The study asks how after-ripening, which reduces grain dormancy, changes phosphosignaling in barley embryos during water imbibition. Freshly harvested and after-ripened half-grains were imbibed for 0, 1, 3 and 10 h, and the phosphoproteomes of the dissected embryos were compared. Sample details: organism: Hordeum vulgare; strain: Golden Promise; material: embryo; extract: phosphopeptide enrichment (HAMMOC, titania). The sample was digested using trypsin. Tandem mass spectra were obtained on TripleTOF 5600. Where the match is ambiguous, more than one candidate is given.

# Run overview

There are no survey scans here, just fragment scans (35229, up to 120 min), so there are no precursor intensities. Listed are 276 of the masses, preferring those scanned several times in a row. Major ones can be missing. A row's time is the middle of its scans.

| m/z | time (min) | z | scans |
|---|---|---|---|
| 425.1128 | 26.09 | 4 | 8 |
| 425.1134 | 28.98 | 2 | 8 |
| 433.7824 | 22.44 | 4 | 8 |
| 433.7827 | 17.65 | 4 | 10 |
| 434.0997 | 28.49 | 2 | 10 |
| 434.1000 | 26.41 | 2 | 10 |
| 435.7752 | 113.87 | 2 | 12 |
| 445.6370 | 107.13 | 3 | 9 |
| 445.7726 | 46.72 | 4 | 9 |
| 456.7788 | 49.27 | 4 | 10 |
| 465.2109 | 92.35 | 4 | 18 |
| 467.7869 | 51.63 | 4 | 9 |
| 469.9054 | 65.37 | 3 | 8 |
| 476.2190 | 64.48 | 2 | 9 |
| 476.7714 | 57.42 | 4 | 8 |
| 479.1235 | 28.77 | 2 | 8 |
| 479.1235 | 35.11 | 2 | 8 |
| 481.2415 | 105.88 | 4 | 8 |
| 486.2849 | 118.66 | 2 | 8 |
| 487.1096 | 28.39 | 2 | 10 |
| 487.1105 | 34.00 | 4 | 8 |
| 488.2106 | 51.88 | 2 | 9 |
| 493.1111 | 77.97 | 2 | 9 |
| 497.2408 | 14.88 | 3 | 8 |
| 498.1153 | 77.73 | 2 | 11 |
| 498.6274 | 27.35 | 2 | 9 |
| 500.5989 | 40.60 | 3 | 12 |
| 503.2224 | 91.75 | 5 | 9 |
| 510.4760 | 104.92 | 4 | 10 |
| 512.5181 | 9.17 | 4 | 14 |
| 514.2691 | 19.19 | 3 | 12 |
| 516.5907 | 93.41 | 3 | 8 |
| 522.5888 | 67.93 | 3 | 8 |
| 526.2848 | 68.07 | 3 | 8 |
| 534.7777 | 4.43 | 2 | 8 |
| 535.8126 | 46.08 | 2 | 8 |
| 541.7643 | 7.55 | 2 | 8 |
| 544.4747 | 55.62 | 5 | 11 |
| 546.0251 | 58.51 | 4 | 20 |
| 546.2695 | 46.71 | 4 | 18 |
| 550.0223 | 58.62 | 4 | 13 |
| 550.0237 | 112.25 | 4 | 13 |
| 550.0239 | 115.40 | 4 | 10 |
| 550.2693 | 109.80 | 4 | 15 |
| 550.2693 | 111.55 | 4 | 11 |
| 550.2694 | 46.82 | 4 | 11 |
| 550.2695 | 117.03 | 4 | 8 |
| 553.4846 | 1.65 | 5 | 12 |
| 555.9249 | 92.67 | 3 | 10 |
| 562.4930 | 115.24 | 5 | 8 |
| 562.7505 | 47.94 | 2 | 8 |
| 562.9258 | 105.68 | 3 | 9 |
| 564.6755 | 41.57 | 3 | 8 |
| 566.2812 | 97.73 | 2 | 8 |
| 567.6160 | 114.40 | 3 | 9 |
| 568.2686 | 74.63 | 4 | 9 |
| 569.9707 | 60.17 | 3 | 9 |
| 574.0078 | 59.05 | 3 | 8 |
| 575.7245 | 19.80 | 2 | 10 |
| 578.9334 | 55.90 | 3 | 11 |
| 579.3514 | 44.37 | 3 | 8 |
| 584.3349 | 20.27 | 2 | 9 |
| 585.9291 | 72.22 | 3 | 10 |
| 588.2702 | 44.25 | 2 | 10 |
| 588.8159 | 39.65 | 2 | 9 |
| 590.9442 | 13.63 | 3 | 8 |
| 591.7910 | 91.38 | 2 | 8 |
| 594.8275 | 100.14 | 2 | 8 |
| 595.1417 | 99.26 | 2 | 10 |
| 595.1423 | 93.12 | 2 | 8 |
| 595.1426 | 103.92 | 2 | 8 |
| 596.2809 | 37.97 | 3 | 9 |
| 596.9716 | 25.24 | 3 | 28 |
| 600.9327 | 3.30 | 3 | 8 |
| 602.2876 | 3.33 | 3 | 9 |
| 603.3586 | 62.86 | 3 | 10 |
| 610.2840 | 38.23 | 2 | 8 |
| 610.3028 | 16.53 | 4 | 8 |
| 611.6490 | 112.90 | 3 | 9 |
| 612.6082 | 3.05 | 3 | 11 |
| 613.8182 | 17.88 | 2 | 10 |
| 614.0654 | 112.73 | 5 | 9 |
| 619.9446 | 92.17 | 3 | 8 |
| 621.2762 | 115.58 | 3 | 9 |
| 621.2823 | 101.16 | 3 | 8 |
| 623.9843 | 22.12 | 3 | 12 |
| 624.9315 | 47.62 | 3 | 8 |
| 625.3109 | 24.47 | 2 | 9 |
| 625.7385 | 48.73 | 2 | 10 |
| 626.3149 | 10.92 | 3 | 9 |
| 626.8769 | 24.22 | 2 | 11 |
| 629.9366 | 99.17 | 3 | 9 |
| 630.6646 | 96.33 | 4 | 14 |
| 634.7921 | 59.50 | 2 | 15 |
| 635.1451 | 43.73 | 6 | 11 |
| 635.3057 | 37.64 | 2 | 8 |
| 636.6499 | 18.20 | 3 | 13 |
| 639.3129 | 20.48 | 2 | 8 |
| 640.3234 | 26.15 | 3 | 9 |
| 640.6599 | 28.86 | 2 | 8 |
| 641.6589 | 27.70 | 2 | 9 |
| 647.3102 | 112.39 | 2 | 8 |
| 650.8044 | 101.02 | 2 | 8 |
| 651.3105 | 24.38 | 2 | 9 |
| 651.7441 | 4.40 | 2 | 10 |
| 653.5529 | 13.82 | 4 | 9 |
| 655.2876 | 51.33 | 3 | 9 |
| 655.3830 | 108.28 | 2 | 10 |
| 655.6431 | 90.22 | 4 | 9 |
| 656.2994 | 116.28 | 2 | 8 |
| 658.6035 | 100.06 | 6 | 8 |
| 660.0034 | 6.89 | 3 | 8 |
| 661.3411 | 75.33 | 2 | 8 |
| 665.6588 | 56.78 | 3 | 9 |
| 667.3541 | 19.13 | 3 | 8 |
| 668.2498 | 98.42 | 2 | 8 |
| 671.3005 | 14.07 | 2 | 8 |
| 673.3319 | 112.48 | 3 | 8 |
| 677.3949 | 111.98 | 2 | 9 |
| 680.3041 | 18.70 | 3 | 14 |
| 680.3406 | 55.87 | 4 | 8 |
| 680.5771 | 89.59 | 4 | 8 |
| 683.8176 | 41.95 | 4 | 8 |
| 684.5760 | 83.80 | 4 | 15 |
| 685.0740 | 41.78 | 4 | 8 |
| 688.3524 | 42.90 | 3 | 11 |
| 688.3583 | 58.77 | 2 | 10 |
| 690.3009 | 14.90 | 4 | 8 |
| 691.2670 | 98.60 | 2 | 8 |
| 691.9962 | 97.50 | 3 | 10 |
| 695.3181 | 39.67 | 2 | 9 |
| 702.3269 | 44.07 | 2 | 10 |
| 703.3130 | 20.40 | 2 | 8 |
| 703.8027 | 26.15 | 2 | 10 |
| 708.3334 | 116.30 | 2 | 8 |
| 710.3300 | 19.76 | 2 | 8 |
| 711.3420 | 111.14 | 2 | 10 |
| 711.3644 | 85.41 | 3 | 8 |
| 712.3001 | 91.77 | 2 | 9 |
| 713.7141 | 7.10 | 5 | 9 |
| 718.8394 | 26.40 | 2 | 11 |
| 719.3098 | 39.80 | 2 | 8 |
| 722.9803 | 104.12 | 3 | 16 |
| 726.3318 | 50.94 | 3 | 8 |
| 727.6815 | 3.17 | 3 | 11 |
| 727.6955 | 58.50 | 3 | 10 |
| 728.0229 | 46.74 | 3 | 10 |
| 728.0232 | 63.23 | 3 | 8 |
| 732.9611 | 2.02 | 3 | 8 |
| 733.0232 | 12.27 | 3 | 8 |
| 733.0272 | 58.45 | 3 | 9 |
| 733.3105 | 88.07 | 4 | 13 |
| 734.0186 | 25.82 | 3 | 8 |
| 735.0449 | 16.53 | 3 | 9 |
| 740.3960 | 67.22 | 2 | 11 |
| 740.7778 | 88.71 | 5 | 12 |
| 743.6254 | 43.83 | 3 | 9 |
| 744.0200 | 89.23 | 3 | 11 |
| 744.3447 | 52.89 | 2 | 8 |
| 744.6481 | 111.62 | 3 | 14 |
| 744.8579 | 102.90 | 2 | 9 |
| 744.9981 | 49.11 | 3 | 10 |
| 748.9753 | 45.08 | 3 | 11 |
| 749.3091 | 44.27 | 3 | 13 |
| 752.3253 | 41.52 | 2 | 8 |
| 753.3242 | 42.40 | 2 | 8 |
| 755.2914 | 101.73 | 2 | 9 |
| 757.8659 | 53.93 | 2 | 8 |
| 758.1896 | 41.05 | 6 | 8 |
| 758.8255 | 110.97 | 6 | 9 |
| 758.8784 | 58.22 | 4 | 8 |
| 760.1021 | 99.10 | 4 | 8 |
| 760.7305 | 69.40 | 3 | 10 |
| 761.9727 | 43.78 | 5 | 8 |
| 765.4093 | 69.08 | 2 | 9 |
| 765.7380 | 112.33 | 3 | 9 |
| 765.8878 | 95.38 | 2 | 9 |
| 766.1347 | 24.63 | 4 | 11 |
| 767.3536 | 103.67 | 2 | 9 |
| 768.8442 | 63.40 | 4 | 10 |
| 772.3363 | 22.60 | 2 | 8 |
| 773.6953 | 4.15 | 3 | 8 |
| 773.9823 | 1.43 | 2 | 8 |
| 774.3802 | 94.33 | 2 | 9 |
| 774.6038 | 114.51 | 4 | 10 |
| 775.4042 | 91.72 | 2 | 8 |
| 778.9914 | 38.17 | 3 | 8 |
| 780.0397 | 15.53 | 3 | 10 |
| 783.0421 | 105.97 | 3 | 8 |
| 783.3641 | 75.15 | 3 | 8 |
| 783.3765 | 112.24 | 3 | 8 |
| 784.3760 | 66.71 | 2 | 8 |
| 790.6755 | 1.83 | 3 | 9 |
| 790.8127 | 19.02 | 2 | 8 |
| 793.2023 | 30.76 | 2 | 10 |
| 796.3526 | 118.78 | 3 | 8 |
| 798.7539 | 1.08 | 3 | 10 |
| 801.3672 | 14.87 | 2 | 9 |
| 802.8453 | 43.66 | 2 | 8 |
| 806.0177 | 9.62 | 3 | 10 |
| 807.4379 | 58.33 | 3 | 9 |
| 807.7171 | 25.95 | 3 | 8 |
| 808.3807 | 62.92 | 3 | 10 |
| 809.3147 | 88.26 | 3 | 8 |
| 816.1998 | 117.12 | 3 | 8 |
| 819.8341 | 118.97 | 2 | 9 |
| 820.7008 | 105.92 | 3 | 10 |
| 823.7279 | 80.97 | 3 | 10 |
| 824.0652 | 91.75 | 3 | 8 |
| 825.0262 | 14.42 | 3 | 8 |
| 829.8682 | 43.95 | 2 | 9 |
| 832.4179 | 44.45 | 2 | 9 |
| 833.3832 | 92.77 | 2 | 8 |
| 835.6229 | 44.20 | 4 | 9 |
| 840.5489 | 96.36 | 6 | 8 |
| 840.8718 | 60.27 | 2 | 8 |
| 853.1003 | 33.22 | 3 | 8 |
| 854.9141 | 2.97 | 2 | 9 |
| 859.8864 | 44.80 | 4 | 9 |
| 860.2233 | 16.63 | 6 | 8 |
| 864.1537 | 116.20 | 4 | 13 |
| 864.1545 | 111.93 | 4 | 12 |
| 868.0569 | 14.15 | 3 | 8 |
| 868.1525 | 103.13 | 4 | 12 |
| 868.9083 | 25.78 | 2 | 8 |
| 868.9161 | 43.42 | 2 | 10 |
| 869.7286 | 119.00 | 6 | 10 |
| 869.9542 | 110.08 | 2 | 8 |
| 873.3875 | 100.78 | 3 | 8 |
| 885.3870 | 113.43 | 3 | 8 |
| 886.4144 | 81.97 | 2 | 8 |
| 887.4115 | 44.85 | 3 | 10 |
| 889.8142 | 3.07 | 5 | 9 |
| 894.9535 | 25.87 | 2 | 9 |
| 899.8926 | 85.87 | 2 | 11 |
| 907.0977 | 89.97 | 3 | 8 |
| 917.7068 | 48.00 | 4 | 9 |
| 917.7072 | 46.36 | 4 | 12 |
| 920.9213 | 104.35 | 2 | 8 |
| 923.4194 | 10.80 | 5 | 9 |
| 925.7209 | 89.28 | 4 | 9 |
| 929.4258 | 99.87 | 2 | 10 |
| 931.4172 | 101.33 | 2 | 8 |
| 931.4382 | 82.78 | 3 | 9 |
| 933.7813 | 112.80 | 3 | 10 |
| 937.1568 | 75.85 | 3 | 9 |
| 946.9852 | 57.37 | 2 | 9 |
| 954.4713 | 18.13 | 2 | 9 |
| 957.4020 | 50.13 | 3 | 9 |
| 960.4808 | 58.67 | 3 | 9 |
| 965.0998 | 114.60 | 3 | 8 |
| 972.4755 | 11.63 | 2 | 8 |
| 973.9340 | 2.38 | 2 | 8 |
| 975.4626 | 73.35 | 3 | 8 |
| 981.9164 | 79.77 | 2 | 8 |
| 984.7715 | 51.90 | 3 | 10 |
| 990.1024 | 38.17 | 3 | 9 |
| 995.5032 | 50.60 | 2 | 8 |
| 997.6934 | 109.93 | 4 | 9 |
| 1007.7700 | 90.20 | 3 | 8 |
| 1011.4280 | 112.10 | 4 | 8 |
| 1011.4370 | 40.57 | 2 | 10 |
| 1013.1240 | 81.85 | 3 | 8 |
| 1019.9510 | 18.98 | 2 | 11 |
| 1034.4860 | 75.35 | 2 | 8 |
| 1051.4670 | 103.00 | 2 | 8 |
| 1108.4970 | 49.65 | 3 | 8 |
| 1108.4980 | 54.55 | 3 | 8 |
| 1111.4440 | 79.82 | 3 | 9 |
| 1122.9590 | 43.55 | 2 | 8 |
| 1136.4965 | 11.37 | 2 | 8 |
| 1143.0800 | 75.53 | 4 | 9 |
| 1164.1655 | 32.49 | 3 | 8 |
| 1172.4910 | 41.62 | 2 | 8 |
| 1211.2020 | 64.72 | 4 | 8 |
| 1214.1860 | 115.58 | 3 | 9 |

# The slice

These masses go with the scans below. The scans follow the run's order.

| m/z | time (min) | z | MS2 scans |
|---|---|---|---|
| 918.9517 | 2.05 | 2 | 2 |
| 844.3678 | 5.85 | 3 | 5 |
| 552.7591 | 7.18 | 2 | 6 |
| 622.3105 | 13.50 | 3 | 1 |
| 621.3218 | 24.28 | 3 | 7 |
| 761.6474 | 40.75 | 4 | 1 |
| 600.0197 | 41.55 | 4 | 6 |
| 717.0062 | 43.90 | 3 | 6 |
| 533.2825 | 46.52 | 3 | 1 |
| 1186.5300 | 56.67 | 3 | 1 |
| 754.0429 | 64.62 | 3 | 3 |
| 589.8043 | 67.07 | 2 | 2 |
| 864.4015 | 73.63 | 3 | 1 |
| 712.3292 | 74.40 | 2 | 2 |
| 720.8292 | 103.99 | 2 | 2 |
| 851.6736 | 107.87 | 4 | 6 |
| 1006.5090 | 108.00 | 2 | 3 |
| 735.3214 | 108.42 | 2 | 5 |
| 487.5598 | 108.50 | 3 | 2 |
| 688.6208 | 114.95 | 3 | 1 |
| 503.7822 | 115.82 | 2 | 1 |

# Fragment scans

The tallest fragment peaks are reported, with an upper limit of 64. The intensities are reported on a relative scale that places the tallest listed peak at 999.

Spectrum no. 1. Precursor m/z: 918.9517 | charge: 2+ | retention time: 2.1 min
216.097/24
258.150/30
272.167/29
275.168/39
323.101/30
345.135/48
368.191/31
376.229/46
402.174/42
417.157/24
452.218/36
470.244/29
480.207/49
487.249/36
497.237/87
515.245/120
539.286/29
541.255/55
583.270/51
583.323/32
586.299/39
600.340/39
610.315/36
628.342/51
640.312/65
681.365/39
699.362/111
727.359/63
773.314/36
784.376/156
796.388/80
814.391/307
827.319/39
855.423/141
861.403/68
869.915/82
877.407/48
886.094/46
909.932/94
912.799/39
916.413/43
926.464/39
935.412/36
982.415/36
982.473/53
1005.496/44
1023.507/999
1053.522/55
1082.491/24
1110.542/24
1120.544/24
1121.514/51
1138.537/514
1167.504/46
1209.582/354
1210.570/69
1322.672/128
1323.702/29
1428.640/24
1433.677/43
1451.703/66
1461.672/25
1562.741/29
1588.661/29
Ion assignments: SQ internal = 216.097, b3 = 258.150, y2 = 275.168, b4-18 = 368.191, a5 = 487.249, b5-18 = 497.237, b5 = 515.245, y4 = 539.286, b6-18 = 610.315, b6 = 628.342, b7-18 = 681.365, b7 = 699.362, y6 = 727.359, y7 = 784.376, b8-18 = 796.388, b8 = 814.391, y8 = 855.423, precursor-18^2 = 909.932, y9 = 926.464, b10 = 982.473, y10-18 = 1005.496, y10 = 1023.507, b11 = 1053.522, b12 = 1110.542, y11-18 = 1120.544, y11-17 = 1121.514, y11 = 1138.537, y12 = 1209.582, y13 = 1322.672, y14-18 = 1433.677, y14 = 1451.703, b15 = 1461.672, b16 = 1562.741
Interpretation: LGSQELADPAAGSTYTQK
How sure: 0.99

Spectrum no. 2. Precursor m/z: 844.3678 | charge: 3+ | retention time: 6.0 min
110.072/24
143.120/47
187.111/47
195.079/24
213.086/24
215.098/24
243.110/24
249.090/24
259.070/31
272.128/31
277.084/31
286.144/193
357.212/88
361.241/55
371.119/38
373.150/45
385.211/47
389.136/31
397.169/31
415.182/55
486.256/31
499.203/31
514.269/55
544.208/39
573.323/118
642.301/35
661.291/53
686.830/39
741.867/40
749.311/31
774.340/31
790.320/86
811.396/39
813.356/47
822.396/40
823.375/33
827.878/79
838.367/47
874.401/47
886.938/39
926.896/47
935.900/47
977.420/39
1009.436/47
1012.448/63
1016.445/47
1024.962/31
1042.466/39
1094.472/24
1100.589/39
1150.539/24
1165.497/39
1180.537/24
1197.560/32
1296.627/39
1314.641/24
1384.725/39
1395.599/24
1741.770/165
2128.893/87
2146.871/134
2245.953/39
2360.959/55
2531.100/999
Ion assignments: a2 = 143.120, NAG internal = 243.110, b3 = 286.144, a4 = 357.212, y3 = 361.241, b4 = 385.211, y5 = 573.323, b6 = 661.291, b7 = 790.320, y17-98^2 = 822.396, y16^2 = 827.878, precursor-18^3 = 838.367, y18-18^2 = 926.896, y18^2 = 935.900, y19^2 = 1009.436, y20-98^2 = 1024.962, y11-17 = 1180.537, y11 = 1197.560, y12 = 1296.627, y14-98 = 1384.725, y17 = 1741.770, y20-18 = 2128.893, y20 = 2146.871, y21 = 2245.953, y22 = 2360.959, precursor = 2531.100
Interpretation: GLDVEM(+15.99)ESGDADVNAGSKS(+79.97)PDTLK
How sure: 0.75
Close rivals: GLDVEM(+15.99)ESGDADVNAGS(+79.97)KSPDTLK, 0.25
The peaks do not settle the modification site.

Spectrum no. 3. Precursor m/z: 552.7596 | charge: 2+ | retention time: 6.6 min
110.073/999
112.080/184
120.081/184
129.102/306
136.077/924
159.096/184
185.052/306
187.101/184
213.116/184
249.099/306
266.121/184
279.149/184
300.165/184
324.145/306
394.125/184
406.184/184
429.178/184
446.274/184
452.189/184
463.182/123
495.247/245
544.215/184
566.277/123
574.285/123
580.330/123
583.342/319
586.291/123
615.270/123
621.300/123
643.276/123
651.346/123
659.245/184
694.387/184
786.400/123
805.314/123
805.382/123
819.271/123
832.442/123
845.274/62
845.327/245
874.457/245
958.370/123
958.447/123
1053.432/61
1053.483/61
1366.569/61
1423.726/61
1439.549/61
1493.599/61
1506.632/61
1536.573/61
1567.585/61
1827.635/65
Ion assignments: Imm-H = 110.073, y1-18 = 129.102, Imm-Y = 136.077, b3 = 394.125, y3 = 446.274, y7^2 = 495.247, DYQH internal = 544.215, y4 = 583.342, YQHW internal = 615.270, b5 = 659.245, b6 = 845.327, y6 = 874.457
Interpretation: DDYQHWIK
How sure: 0.98

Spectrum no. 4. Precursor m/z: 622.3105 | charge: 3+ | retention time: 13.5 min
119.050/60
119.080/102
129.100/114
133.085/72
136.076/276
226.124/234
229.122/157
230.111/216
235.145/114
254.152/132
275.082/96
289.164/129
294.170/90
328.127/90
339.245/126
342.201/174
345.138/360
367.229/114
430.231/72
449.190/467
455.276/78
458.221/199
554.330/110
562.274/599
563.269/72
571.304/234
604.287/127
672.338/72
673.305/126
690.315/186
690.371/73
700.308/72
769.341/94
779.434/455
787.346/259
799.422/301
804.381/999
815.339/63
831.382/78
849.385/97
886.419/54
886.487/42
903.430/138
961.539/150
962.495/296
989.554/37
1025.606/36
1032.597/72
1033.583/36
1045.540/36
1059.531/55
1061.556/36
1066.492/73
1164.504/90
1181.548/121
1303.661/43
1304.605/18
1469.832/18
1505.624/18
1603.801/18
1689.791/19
Ion assignments: Imm-Y = 136.076, b2 = 230.111, C(+57.02)N internal = 275.082, y2 = 289.164, DLI internal = 342.201, b3 = 345.138, a4 = 430.231, y3 = 449.190, b4 = 458.221, y4 = 562.274, b5 = 571.304, y5-17 = 673.305, y6-17 = 787.346, b7 = 799.422, y6 = 804.381, y7-17 = 886.419, y7 = 903.430, b8 = 962.495, b9 = 1061.556, y8 = 1066.492, y9-17 = 1164.504, y9 = 1181.548, b11 = 1303.661
Interpretation: TQDLILDYVNQLC(+57.02)NR
How sure: 0.99

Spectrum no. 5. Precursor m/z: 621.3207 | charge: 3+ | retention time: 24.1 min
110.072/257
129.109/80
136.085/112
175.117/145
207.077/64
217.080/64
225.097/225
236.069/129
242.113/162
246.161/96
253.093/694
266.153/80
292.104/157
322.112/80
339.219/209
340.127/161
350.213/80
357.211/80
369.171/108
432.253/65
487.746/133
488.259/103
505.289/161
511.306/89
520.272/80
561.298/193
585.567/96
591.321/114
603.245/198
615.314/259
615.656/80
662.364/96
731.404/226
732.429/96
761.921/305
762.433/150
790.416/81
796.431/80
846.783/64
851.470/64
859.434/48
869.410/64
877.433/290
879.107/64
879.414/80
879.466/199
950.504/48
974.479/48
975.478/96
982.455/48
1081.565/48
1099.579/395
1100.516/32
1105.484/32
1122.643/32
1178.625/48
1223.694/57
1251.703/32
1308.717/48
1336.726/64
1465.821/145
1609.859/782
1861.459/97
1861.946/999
Ion assignments: Imm-H = 110.072, y1 = 175.117, ES internal = 217.080, a2 = 225.097, SGP internal = 242.113, b2 = 253.093, b3-18 = 322.112, b3 = 340.127, y4 = 432.253, y5 = 561.298, precursor-18^3 = 615.314, precursor-17^3 = 615.656, y7 = 731.404, y15^2 = 761.921, y16-18^2 = 796.431, y11-18 = 1081.565, y11 = 1099.579, y14 = 1465.821, y16 = 1609.859, precursor = 1861.946
Interpretation: DHSGPLRPGVDAVESAVR
How sure: 0.90

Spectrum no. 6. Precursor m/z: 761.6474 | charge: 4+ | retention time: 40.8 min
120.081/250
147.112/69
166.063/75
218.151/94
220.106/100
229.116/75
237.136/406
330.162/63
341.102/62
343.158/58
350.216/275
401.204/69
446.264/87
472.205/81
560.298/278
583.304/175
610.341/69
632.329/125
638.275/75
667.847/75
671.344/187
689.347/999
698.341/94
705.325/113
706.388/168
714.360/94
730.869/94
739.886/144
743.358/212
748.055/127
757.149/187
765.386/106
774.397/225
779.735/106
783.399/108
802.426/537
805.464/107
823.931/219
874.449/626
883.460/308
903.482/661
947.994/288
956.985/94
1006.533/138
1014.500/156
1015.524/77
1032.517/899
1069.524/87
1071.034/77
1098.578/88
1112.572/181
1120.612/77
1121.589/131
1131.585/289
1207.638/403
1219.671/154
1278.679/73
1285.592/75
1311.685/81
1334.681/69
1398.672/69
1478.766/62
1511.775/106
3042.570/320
Ion assignments: Imm-F = 120.081, y1 = 147.112, y2 = 218.151, LD internal = 229.116, b2 = 237.136, LTD internal = 330.162, NDL internal = 343.158, b3 = 350.216, y4 = 446.264, LEND internal = 472.205, y5 = 560.298, b11^2 = 610.341, b12^2 = 667.847, b19^3 = 671.344, y6 = 689.347, b20^3 = 714.360, b14-18^2 = 730.869, b14^2 = 739.886, b21^3 = 748.055, precursor-18^4 = 757.149, b15-18^2 = 774.397, b15^2 = 783.399, y7 = 802.426, b16-18^2 = 823.931, b17-18^2 = 874.449, b17^2 = 883.460, y8 = 903.482, b18-18^2 = 947.994, b18^2 = 956.985, b19^2 = 1006.533, y9-18 = 1014.500, y9 = 1032.517, b20^2 = 1071.034, b21-18^2 = 1112.572, b21^2 = 1121.589, y10 = 1131.585, b11 = 1219.671, y11 = 1278.679, b12 = 1334.681, b14 = 1478.766
Interpretation: VHILTDGRDVLDGSSVTFVETLENDLAK
How sure: 0.99

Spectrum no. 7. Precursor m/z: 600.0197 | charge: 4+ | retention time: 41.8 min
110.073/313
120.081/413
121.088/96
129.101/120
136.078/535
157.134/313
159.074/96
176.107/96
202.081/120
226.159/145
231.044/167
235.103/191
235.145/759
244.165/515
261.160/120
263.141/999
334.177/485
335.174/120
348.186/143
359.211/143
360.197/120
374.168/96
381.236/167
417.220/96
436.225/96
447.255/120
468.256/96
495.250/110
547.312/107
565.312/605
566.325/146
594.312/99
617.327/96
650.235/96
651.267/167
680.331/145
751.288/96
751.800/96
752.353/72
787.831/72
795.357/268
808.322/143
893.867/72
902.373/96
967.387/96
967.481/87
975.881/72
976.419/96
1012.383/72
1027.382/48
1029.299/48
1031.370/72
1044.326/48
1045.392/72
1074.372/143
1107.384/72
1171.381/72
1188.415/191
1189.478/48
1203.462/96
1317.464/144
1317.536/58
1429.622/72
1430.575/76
Ion assignments: Imm-H = 110.073, Imm-F = 120.081, y1-18 = 129.101, Imm-Y = 136.078, SN internal = 202.081, a2 = 235.145, y2 = 244.165, IF internal = 261.160, b2 = 263.141, b3 = 334.177, TSNA internal = 374.168, b4 = 447.255, y4 = 468.256, y5 = 565.312, y9-18^2 = 650.235, y6 = 680.331, y7 = 795.357, y12^2 = 808.322, y14-17^2 = 893.867, y14^2 = 902.373, y15-17^2 = 967.387, b9 = 967.481, y8 = 1203.462, y9 = 1317.464, y10 = 1430.575
Interpretation: VYAIFTSNAINC(+305.07)DDPSHPK
How sure: 0.90

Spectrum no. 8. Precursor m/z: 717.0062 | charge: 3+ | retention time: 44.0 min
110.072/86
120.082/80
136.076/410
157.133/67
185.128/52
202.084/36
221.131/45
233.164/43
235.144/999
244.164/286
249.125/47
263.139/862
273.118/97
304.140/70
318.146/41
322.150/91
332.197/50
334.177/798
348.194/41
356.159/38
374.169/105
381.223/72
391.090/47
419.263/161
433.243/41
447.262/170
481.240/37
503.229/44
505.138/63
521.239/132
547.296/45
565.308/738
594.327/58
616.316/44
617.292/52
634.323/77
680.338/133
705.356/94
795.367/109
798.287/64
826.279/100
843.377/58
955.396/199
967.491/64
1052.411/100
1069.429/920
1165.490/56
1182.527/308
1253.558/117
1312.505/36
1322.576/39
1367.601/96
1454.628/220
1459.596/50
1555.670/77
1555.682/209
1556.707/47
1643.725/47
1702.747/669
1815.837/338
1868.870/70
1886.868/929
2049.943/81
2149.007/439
Relative to scan 7, this peptide measures about 248.05 Da lighter. Shared peaks include scan 7's b2, b3, b4, b9, y2, y5, y6 and y7. Moved by the same mass: scan 7's y8 to 955.396, y9 to 1069.429, y10 to 1182.527.
Ion assignments: Imm-H = 110.072, Imm-F = 120.082, Imm-Y = 136.076, AI-28 internal = 157.133, AI internal = 185.128, SN internal = 202.084, a2 = 235.144, y2 = 244.164, FT internal = 249.125, b2 = 263.139, SNA internal = 273.118, PSH-18 internal = 304.140, PSH internal = 322.150, AIF internal = 332.197, b3 = 334.177, YAI internal = 348.194, TSNA internal = 374.169, y3 = 381.223, C(+57.02)DD internal = 391.090, a4 = 419.263, AIFT internal = 433.243, b4 = 447.262, NC(+57.02)DD internal = 505.138, y5-18 = 547.296, y5 = 565.308, b5 = 594.327, y6 = 680.338, y7 = 795.367, y15-17^2 = 843.377, y8 = 955.396, b9 = 967.491, y9-17 = 1052.411, y9 = 1069.429, y10-17 = 1165.490, y10 = 1182.527, y11 = 1253.558, y12 = 1367.601, y13 = 1454.628, y14 = 1555.682, y15 = 1702.747, y16 = 1815.837, y17-18 = 1868.870, y17 = 1886.868, y18 = 2049.943, precursor = 2149.007
Interpretation: VYAIFTSNAINC(+57.02)DDPSHPK
How sure: 0.99

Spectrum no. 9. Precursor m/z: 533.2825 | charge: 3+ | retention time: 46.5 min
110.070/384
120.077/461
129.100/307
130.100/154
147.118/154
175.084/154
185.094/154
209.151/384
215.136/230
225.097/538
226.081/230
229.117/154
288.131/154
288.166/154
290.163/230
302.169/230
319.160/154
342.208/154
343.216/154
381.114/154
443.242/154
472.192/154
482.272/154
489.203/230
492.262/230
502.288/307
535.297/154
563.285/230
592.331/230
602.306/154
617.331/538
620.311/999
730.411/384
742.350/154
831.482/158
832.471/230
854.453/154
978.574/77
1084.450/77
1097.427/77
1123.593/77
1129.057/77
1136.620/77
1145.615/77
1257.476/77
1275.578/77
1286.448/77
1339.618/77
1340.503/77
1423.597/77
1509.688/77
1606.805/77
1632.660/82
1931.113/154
Ion assignments: Imm-H = 110.070, y1-18 = 129.100, b2 = 225.097, b5 = 492.262, a6 = 535.297, b6 = 563.285, b7-18 = 602.306, y5 = 617.331, b7 = 620.311, y6 = 730.411, y11-18 = 1145.615
Interpretation: HSLPGAGFTLDQLNK
How sure: 0.90

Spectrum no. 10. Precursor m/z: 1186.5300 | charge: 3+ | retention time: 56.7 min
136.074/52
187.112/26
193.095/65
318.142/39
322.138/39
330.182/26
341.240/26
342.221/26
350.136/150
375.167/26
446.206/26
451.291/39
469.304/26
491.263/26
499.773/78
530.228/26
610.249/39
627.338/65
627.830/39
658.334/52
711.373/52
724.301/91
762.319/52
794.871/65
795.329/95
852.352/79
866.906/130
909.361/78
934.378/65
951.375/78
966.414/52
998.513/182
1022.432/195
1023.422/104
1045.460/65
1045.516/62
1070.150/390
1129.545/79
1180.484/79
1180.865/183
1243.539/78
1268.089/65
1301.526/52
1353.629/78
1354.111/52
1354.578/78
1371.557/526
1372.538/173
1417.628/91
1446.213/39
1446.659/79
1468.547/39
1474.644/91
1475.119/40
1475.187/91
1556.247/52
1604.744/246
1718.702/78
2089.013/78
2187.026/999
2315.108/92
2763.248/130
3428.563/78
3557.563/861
Ion assignments: Imm-Y = 136.074, a3 = 322.138, b3 = 350.136, PYGG internal = 375.167, PYGGA internal = 446.206, y4 = 469.304, y9-17^2 = 491.263, y9^2 = 499.773, PPYGD internal = 530.228, b5 = 610.249, y12^2 = 627.338, y14^2 = 711.373, b7 = 724.301, b8 = 795.329, b9 = 852.352, b10 = 909.361, b11 = 966.414, y9 = 998.513, b12 = 1023.422, y34^3 = 1070.150, y22^2 = 1129.545, precursor-17^3 = 1180.865, y25^2 = 1268.089, y28^2 = 1353.629, b16 = 1371.557, y30^2 = 1417.628, y32^2 = 1474.644, y34^2 = 1604.744, y21 = 2187.026, y23 = 2315.108, y29 = 2763.248, y36 = 3428.563, precursor = 3557.563
Interpretation: (+42.01)-SGYPYGGAGGGGGYGAPPPY(+79.97)GSSPAPSAPPYGDKPPK
How sure: 0.70
Close rivals: (+42.01)-SGYPYGGAGGGGGYGAPPPYGSSPAPSAPPY(+79.97)GDKPPK, 0.10; (+42.01)-SGYPYGGAGGGGGYGAPPPYGSS(+79.97)PAPSAPPYGDKPPK, 0.10
The peaks do not settle the modification site.

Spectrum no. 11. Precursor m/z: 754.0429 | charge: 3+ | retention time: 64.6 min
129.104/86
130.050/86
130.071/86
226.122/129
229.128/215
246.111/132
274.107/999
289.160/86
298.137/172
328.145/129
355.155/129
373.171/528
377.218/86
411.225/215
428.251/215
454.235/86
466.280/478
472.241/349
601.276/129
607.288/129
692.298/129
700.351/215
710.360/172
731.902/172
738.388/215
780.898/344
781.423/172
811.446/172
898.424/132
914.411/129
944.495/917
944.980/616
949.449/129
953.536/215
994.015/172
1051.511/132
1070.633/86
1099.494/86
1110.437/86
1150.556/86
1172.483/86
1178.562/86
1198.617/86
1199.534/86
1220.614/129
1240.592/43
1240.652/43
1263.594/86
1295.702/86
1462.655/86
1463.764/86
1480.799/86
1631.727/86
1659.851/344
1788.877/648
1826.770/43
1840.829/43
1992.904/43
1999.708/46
Ion assignments: y1-18 = 129.104, a3 = 246.111, b3 = 274.107, b4-18 = 355.155, b4 = 373.171, y4-17 = 411.225, y4 = 428.251, b5-18 = 454.235, b5 = 472.241, b6 = 601.276, b7 = 700.351, y15-98^2 = 731.902, y15^2 = 780.898, y8-98 = 811.446, y18^2 = 944.495, y19^2 = 994.015, y10 = 1051.511, y11 = 1150.556, y16 = 1659.851, y17 = 1788.877
Interpretation: SGEVVEVPAELVAAGS(+79.97)RTPSPK
How sure: 0.50
Close rivals: SGEVVEVPAELVAAGSRT(+79.97)PSPK, 0.40
The peaks do not settle the modification site.

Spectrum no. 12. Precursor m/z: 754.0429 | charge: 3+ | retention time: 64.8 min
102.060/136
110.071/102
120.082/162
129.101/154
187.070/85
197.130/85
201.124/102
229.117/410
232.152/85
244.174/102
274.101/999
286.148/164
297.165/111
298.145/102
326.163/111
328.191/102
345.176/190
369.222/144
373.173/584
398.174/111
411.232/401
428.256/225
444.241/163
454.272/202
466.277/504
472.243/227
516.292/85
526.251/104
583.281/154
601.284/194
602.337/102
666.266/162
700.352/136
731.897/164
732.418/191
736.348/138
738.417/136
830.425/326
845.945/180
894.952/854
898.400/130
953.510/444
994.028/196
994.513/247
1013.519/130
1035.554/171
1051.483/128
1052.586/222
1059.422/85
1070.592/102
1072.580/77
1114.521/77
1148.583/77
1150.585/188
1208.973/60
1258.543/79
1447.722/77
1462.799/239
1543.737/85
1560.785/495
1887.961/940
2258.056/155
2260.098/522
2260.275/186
Ion assignments: GE internal = 187.070, VP internal = 197.130, EV-28 internal = 201.124, EV internal = 229.117, b3 = 274.101, a4 = 345.176, b4 = 373.173, y4-17 = 411.232, y4 = 428.256, b5 = 472.243, y10^2 = 526.251, b6-18 = 583.281, b6 = 601.284, b7 = 700.352, y15-98^2 = 731.897, y16^2 = 830.425, y17^2 = 894.952, y10-98 = 953.510, y19^2 = 994.028, y10 = 1051.483, y11-98 = 1052.586, y15-98 = 1462.799, y15-17 = 1543.737, y15 = 1560.785, y18 = 1887.961
Interpretation: SGEVVEVPAELVAAGS(+79.97)RTPSPK
How sure: 0.40
Close rivals: SGEVVEVPAELVAAGSRT(+79.97)PSPK, 0.35; SGEVVEVPAELVAAGSRTPS(+79.97)PK, 0.15
The peaks do not settle the modification site.

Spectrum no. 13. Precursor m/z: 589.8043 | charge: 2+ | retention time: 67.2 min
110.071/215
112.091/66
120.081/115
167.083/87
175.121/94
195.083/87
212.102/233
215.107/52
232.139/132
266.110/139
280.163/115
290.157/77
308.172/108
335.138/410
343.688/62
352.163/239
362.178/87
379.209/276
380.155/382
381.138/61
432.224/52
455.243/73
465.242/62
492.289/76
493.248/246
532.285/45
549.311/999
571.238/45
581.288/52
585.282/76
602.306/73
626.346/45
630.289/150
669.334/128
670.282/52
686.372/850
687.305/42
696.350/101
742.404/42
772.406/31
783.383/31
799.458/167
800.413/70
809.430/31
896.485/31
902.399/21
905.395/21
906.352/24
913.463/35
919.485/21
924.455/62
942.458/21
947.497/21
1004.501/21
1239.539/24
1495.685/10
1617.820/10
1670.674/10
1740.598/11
Ion assignments: Imm-H = 110.071, Imm-F = 120.081, y1 = 175.121, PN internal = 212.102, y2 = 232.139, b3 = 266.110, LHG internal = 308.172, y6^2 = 343.688, a4 = 352.163, y3-17 = 362.178, y3 = 379.209, b4 = 380.155, b9-18^2 = 465.242, y4 = 492.289, b5 = 493.248, y5-17 = 532.285, y5 = 549.311, precursor-17^2 = 581.288, a6 = 602.306, b6 = 630.289, y6-17 = 669.334, b7-17 = 670.282, y6 = 686.372, a8 = 772.406, b8-17 = 783.383, y7 = 799.458, b8 = 800.413, y8-17 = 896.485, b10 = 1004.501
Interpretation: (-17.03)-QGPNLHGLFGR
How sure: 0.99

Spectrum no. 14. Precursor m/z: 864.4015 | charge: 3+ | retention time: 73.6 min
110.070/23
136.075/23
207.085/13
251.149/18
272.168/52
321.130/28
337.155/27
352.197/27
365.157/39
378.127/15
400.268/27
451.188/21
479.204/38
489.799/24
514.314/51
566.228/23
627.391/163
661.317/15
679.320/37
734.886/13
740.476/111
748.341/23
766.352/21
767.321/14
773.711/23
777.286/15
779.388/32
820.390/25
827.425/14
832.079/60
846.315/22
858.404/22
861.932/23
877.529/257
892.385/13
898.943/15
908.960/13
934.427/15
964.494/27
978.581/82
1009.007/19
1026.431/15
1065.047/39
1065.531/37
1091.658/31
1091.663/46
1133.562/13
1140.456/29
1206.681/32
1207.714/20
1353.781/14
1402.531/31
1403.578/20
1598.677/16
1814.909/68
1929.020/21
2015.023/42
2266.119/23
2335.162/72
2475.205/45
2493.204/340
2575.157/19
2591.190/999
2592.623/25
Ion assignments: Imm-H = 110.070, HL internal = 251.149, y2 = 272.168, LTH internal = 352.197, b4-98 = 365.157, DDF internal = 378.127, y3 = 400.268, b5-98 = 479.204, y8^2 = 489.799, y4 = 514.314, b6-98 = 566.228, y5 = 627.391, b7-98 = 679.320, y12^2 = 734.886, y6 = 740.476, b8-98 = 766.352, b7 = 777.286, y14-17^2 = 827.425, b8-18 = 846.315, precursor-18^3 = 858.404, y7 = 877.529, y16-18^2 = 898.943, y17^2 = 964.494, y8 = 978.581, y19^2 = 1065.047, y9 = 1091.663, y20^2 = 1133.562, b12-98 = 1140.456, y10 = 1206.681, y11 = 1353.781, b14-98 = 1402.531, y16 = 1814.909, y18 = 2015.023, y20 = 2266.119, y21-98 = 2335.162, precursor = 2591.190
Interpretation: SAS(+79.97)HNSLSGSDDFDLTHLLNKPR
How sure: 0.50
Close rivals: S(+79.97)ASHNSLSGSDDFDLTHLLNKPR, 0.50
The peaks do not settle the modification site.

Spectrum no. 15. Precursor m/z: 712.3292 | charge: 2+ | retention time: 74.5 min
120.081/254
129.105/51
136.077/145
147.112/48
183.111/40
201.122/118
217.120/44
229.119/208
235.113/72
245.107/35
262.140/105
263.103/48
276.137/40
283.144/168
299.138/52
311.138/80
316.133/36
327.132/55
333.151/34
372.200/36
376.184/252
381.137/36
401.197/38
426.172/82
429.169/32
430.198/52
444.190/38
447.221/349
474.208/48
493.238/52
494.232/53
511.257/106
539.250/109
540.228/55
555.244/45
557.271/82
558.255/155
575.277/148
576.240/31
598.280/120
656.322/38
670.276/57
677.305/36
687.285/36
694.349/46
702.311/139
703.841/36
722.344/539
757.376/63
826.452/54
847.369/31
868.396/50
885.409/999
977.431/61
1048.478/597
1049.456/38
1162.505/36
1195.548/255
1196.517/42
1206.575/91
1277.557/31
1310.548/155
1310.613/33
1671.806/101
Ion assignments: Imm-F = 120.081, Imm-Y = 136.077, y1 = 147.112, a2 = 201.122, b2 = 229.119, y2 = 262.140, DF internal = 263.103, FY-28 internal = 283.144, YY-28 internal = 299.138, FY internal = 311.138, YY internal = 327.132, b3 = 376.184, QGQD internal = 429.169, y4-17 = 430.198, y4 = 447.221, a4 = 511.257, b4 = 539.250, y5-18 = 557.271, y5-17 = 558.255, y5 = 575.277, y9^2 = 598.280, b5 = 702.311, y6 = 722.344, y7-17 = 868.396, y7 = 885.409, b7 = 977.431, y8 = 1048.478, b9 = 1162.505, y9 = 1195.548, b10 = 1277.557, y10 = 1310.548
Interpretation: LDFYYFQGQDK
How sure: 0.99

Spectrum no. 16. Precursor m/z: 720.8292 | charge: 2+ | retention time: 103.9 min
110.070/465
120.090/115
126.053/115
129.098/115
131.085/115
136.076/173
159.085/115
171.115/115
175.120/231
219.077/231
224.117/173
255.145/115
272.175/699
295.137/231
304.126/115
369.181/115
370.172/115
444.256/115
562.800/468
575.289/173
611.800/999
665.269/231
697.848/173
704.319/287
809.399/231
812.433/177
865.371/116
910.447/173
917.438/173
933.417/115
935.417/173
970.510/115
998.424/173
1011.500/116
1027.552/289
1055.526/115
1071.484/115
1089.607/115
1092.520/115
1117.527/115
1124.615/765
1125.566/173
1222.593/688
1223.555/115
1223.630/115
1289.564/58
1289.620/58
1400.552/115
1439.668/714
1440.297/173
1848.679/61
Ion assignments: GI internal = 171.115, y1 = 175.120, y2-17 = 255.145, y2 = 272.175, y12^2 = 611.800, y7 = 809.399, y8 = 910.447, y9 = 1011.500, y11-98 = 1027.552, y12-98 = 1124.615, y12 = 1222.593
Interpretation: AM(+15.99)PGGTTSGIIS(+79.97)PR
How sure: 0.95

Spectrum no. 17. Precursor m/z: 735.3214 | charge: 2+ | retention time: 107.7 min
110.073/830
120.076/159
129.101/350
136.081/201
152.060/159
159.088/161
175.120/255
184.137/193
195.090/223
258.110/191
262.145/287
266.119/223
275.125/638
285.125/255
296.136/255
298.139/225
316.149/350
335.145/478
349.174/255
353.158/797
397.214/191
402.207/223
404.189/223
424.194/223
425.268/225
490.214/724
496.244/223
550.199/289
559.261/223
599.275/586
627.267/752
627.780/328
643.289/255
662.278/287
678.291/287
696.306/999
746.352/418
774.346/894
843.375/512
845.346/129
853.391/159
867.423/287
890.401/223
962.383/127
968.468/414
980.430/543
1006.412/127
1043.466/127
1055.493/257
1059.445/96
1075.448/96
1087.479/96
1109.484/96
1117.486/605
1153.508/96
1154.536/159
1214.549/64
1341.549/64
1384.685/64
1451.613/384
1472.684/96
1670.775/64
Ion assignments: Imm-H = 110.073, y1-18 = 129.101, HH internal = 275.125, b3-18 = 335.145, y3 = 349.174, b3 = 353.158, b4 = 490.214, y4 = 496.244, PCFSD internal = 550.199, y10^2 = 627.780, b11^2 = 662.278, y6-18 = 678.291, y6 = 696.306, a6 = 746.352, b6 = 774.346, y7 = 843.375, b7-18 = 853.391, y8 = 980.430, y9 = 1117.486
Interpretation: SQHHHFPCFSDK
How sure: 0.99

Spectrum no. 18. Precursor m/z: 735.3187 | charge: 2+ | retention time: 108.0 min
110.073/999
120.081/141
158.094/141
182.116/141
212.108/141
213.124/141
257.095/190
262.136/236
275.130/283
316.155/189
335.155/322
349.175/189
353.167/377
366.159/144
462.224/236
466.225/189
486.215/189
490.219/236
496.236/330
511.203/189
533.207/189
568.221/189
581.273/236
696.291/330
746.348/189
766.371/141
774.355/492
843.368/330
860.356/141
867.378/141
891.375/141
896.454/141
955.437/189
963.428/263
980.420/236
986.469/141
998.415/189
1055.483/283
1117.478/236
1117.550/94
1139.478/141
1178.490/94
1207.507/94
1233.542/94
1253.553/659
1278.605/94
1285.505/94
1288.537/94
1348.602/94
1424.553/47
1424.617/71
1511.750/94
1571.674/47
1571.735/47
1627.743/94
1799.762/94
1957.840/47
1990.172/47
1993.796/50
The same precursor as scan 17 and at about the same time. Recurring here: that scan's b4, b6, y3, y4, y6, y7, y8 and y9.
Ion assignments: Imm-H = 110.073, Imm-F = 120.081, y2 = 262.136, y3 = 349.175, b4 = 490.219, y4 = 496.236, y6 = 696.291, b6 = 774.355, y7 = 843.368, y8 = 980.420, y9 = 1117.478
Interpretation: SQHHHFPCFSDK
How sure: 0.90

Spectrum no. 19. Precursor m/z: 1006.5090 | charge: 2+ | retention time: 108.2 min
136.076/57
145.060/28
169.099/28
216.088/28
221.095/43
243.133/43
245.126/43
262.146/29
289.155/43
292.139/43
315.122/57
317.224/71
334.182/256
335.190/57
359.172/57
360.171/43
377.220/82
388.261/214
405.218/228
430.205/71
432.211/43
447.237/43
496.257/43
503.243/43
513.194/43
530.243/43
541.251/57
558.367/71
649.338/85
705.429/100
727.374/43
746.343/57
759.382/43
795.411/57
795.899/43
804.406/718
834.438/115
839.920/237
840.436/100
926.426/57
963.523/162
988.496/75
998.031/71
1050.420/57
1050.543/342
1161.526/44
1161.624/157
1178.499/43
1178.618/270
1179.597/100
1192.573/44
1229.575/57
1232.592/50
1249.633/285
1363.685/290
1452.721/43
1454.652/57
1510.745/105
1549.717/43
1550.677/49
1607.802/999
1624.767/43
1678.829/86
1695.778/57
Ion assignments: Imm-Y = 136.076, PF internal = 245.126, y3 = 317.224, b3 = 334.182, PFN internal = 359.172, a4 = 377.220, y4 = 388.261, b4 = 405.218, APFN internal = 430.205, y6 = 558.367, b6 = 649.338, y7 = 705.429, b7-17 = 746.343, y15-18^2 = 795.411, y15-17^2 = 795.899, y15^2 = 804.406, y16^2 = 839.920, y9 = 963.523, y10 = 1050.543, b11-17 = 1161.526, y11 = 1178.618, y12-17 = 1232.592, y12 = 1249.633, y13 = 1363.685, b13 = 1454.652, y14 = 1510.745, y15 = 1607.802, b15 = 1624.767, y16 = 1678.829, b16 = 1695.778
Interpretation: LGYAPFNAQSEEFGIAGLK
How sure: 0.99

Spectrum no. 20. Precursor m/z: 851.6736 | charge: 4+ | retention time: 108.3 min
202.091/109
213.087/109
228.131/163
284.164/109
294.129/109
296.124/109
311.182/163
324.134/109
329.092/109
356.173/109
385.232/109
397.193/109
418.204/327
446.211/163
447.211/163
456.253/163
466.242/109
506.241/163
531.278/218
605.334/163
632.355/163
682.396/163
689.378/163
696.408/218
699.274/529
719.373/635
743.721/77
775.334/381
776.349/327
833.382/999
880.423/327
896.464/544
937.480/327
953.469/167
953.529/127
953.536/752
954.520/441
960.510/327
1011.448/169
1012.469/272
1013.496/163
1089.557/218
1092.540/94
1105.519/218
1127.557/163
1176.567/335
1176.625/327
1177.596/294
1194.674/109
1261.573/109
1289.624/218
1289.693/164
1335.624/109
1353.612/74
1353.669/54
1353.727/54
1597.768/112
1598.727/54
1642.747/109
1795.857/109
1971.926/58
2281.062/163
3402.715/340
Ion assignments: y3 = 418.204, y4 = 531.278, y6 = 719.373, b16^2 = 880.423, y8 = 960.510, b8 = 1011.448, y9 = 1089.557, y10 = 1176.567, y11 = 1289.693
Interpretation: FGSRRT(+79.97)PEPPAINQGAINQLSEQISTLNER
How sure: 0.60
Close rivals: FGS(+79.97)RRTPEPPAINQGAINQLSEQISTLNER, 0.25
The peaks do not settle the modification site.

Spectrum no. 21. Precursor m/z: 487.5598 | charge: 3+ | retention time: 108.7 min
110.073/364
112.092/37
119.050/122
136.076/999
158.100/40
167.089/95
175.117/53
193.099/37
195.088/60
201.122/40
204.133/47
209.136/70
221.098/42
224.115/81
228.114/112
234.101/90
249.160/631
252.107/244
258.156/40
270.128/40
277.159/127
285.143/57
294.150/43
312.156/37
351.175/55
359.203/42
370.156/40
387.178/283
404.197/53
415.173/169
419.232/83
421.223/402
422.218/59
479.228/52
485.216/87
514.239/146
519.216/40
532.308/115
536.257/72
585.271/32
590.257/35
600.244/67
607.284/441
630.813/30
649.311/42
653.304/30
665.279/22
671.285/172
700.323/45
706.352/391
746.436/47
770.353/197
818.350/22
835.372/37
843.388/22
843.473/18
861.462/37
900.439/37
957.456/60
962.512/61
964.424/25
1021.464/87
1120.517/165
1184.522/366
Ion assignments: Imm-H = 110.073, Imm-Y = 136.076, y1 = 175.117, GH internal = 195.088, a2 = 249.160, y2-64 = 258.156, b2 = 277.159, YGGH internal = 415.173, y3-64 = 421.223, b8-18^2 = 422.218, b4-18 = 479.228, y3 = 485.216, b5-18 = 536.257, y4 = 600.244, y5-64 = 607.284, y11^2 = 649.311, y5 = 671.285, y6-64 = 706.352, y6 = 770.353, y8-64 = 900.439, y9-64 = 957.456, y8 = 964.424, y9 = 1021.464, y10-64 = 1120.517, y10 = 1184.522
Interpretation: YIYGGHVADYM(+15.99)R
How sure: 0.99

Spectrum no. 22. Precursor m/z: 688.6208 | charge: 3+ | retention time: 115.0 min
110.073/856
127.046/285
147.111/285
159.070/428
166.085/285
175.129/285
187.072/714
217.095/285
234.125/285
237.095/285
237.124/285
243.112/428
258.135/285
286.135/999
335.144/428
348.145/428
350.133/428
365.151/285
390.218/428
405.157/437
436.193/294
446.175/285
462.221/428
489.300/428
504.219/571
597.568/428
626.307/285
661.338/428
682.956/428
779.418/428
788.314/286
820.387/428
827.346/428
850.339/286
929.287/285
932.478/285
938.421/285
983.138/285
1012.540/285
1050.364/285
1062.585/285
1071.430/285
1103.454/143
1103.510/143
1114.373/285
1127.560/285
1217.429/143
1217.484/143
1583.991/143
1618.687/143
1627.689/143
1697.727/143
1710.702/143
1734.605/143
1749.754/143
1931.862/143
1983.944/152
Ion assignments: none
Interpretation: none found

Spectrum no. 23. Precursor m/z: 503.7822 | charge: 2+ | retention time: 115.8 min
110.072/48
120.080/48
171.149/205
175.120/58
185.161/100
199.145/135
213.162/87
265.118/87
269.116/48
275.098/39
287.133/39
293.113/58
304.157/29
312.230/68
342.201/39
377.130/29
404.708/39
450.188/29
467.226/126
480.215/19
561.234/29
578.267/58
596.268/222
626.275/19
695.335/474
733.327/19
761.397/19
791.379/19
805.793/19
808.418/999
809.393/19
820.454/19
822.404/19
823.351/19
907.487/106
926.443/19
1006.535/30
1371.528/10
Ion assignments: a2 = 171.149, y1 = 175.120, b2 = 199.145, VI internal = 213.162, EY-28 internal = 265.118, y2-17 = 287.133, EY internal = 293.113, y2 = 304.157, b3 = 312.230, IVE internal = 342.201, y6^2 = 404.708, y3 = 467.226, y4-18 = 578.267, y4 = 596.268, y5 = 695.335, y6-17 = 791.379, y6 = 808.418, y7 = 907.487
Interpretation: VVIVEYER
How sure: 0.99

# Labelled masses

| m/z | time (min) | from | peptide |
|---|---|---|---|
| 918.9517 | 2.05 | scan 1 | LGSQELADPAAGSTYTQK |
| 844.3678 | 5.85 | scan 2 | GLDVEM(+15.99)ESGDADVNAGSKS(+79.97)PDTLK (site uncertain) |
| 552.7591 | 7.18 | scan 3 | DDYQHWIK |
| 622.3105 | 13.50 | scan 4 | TQDLILDYVNQLC(+57.02)NR |
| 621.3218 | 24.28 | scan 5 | DHSGPLRPGVDAVESAVR |
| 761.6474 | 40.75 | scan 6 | VHILTDGRDVLDGSSVTFVETLENDLAK |
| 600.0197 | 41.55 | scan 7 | VYAIFTSNAINC(+305.07)DDPSHPK |
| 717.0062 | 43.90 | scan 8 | VYAIFTSNAINC(+57.02)DDPSHPK |
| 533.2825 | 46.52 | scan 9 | HSLPGAGFTLDQLNK |
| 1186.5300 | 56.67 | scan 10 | (+42.01)-SGYPYGGAGGGGGYGAPPPY(+79.97)GSSPAPSAPPYGDKPPK (site uncertain) |
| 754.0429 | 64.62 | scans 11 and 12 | SGEVVEVPAELVAAGS(+79.97)RTPSPK (site uncertain) |
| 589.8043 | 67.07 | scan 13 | (-17.03)-QGPNLHGLFGR |
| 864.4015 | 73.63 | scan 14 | SAS(+79.97)HNSLSGSDDFDLTHLLNKPR (site uncertain) |
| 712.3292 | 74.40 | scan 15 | LDFYYFQGQDK |
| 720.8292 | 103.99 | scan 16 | AM(+15.99)PGGTTSGIIS(+79.97)PR |
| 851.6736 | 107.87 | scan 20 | FGSRRT(+79.97)PEPPAINQGAINQLSEQISTLNER (site uncertain) |
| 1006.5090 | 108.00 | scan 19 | LGYAPFNAQSEEFGIAGLK |
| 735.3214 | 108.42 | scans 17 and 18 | SQHHHFPCFSDK |
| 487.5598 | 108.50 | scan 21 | YIYGGHVADYM(+15.99)R |
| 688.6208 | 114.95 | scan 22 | unassigned |
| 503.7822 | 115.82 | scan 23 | VVIVEYER |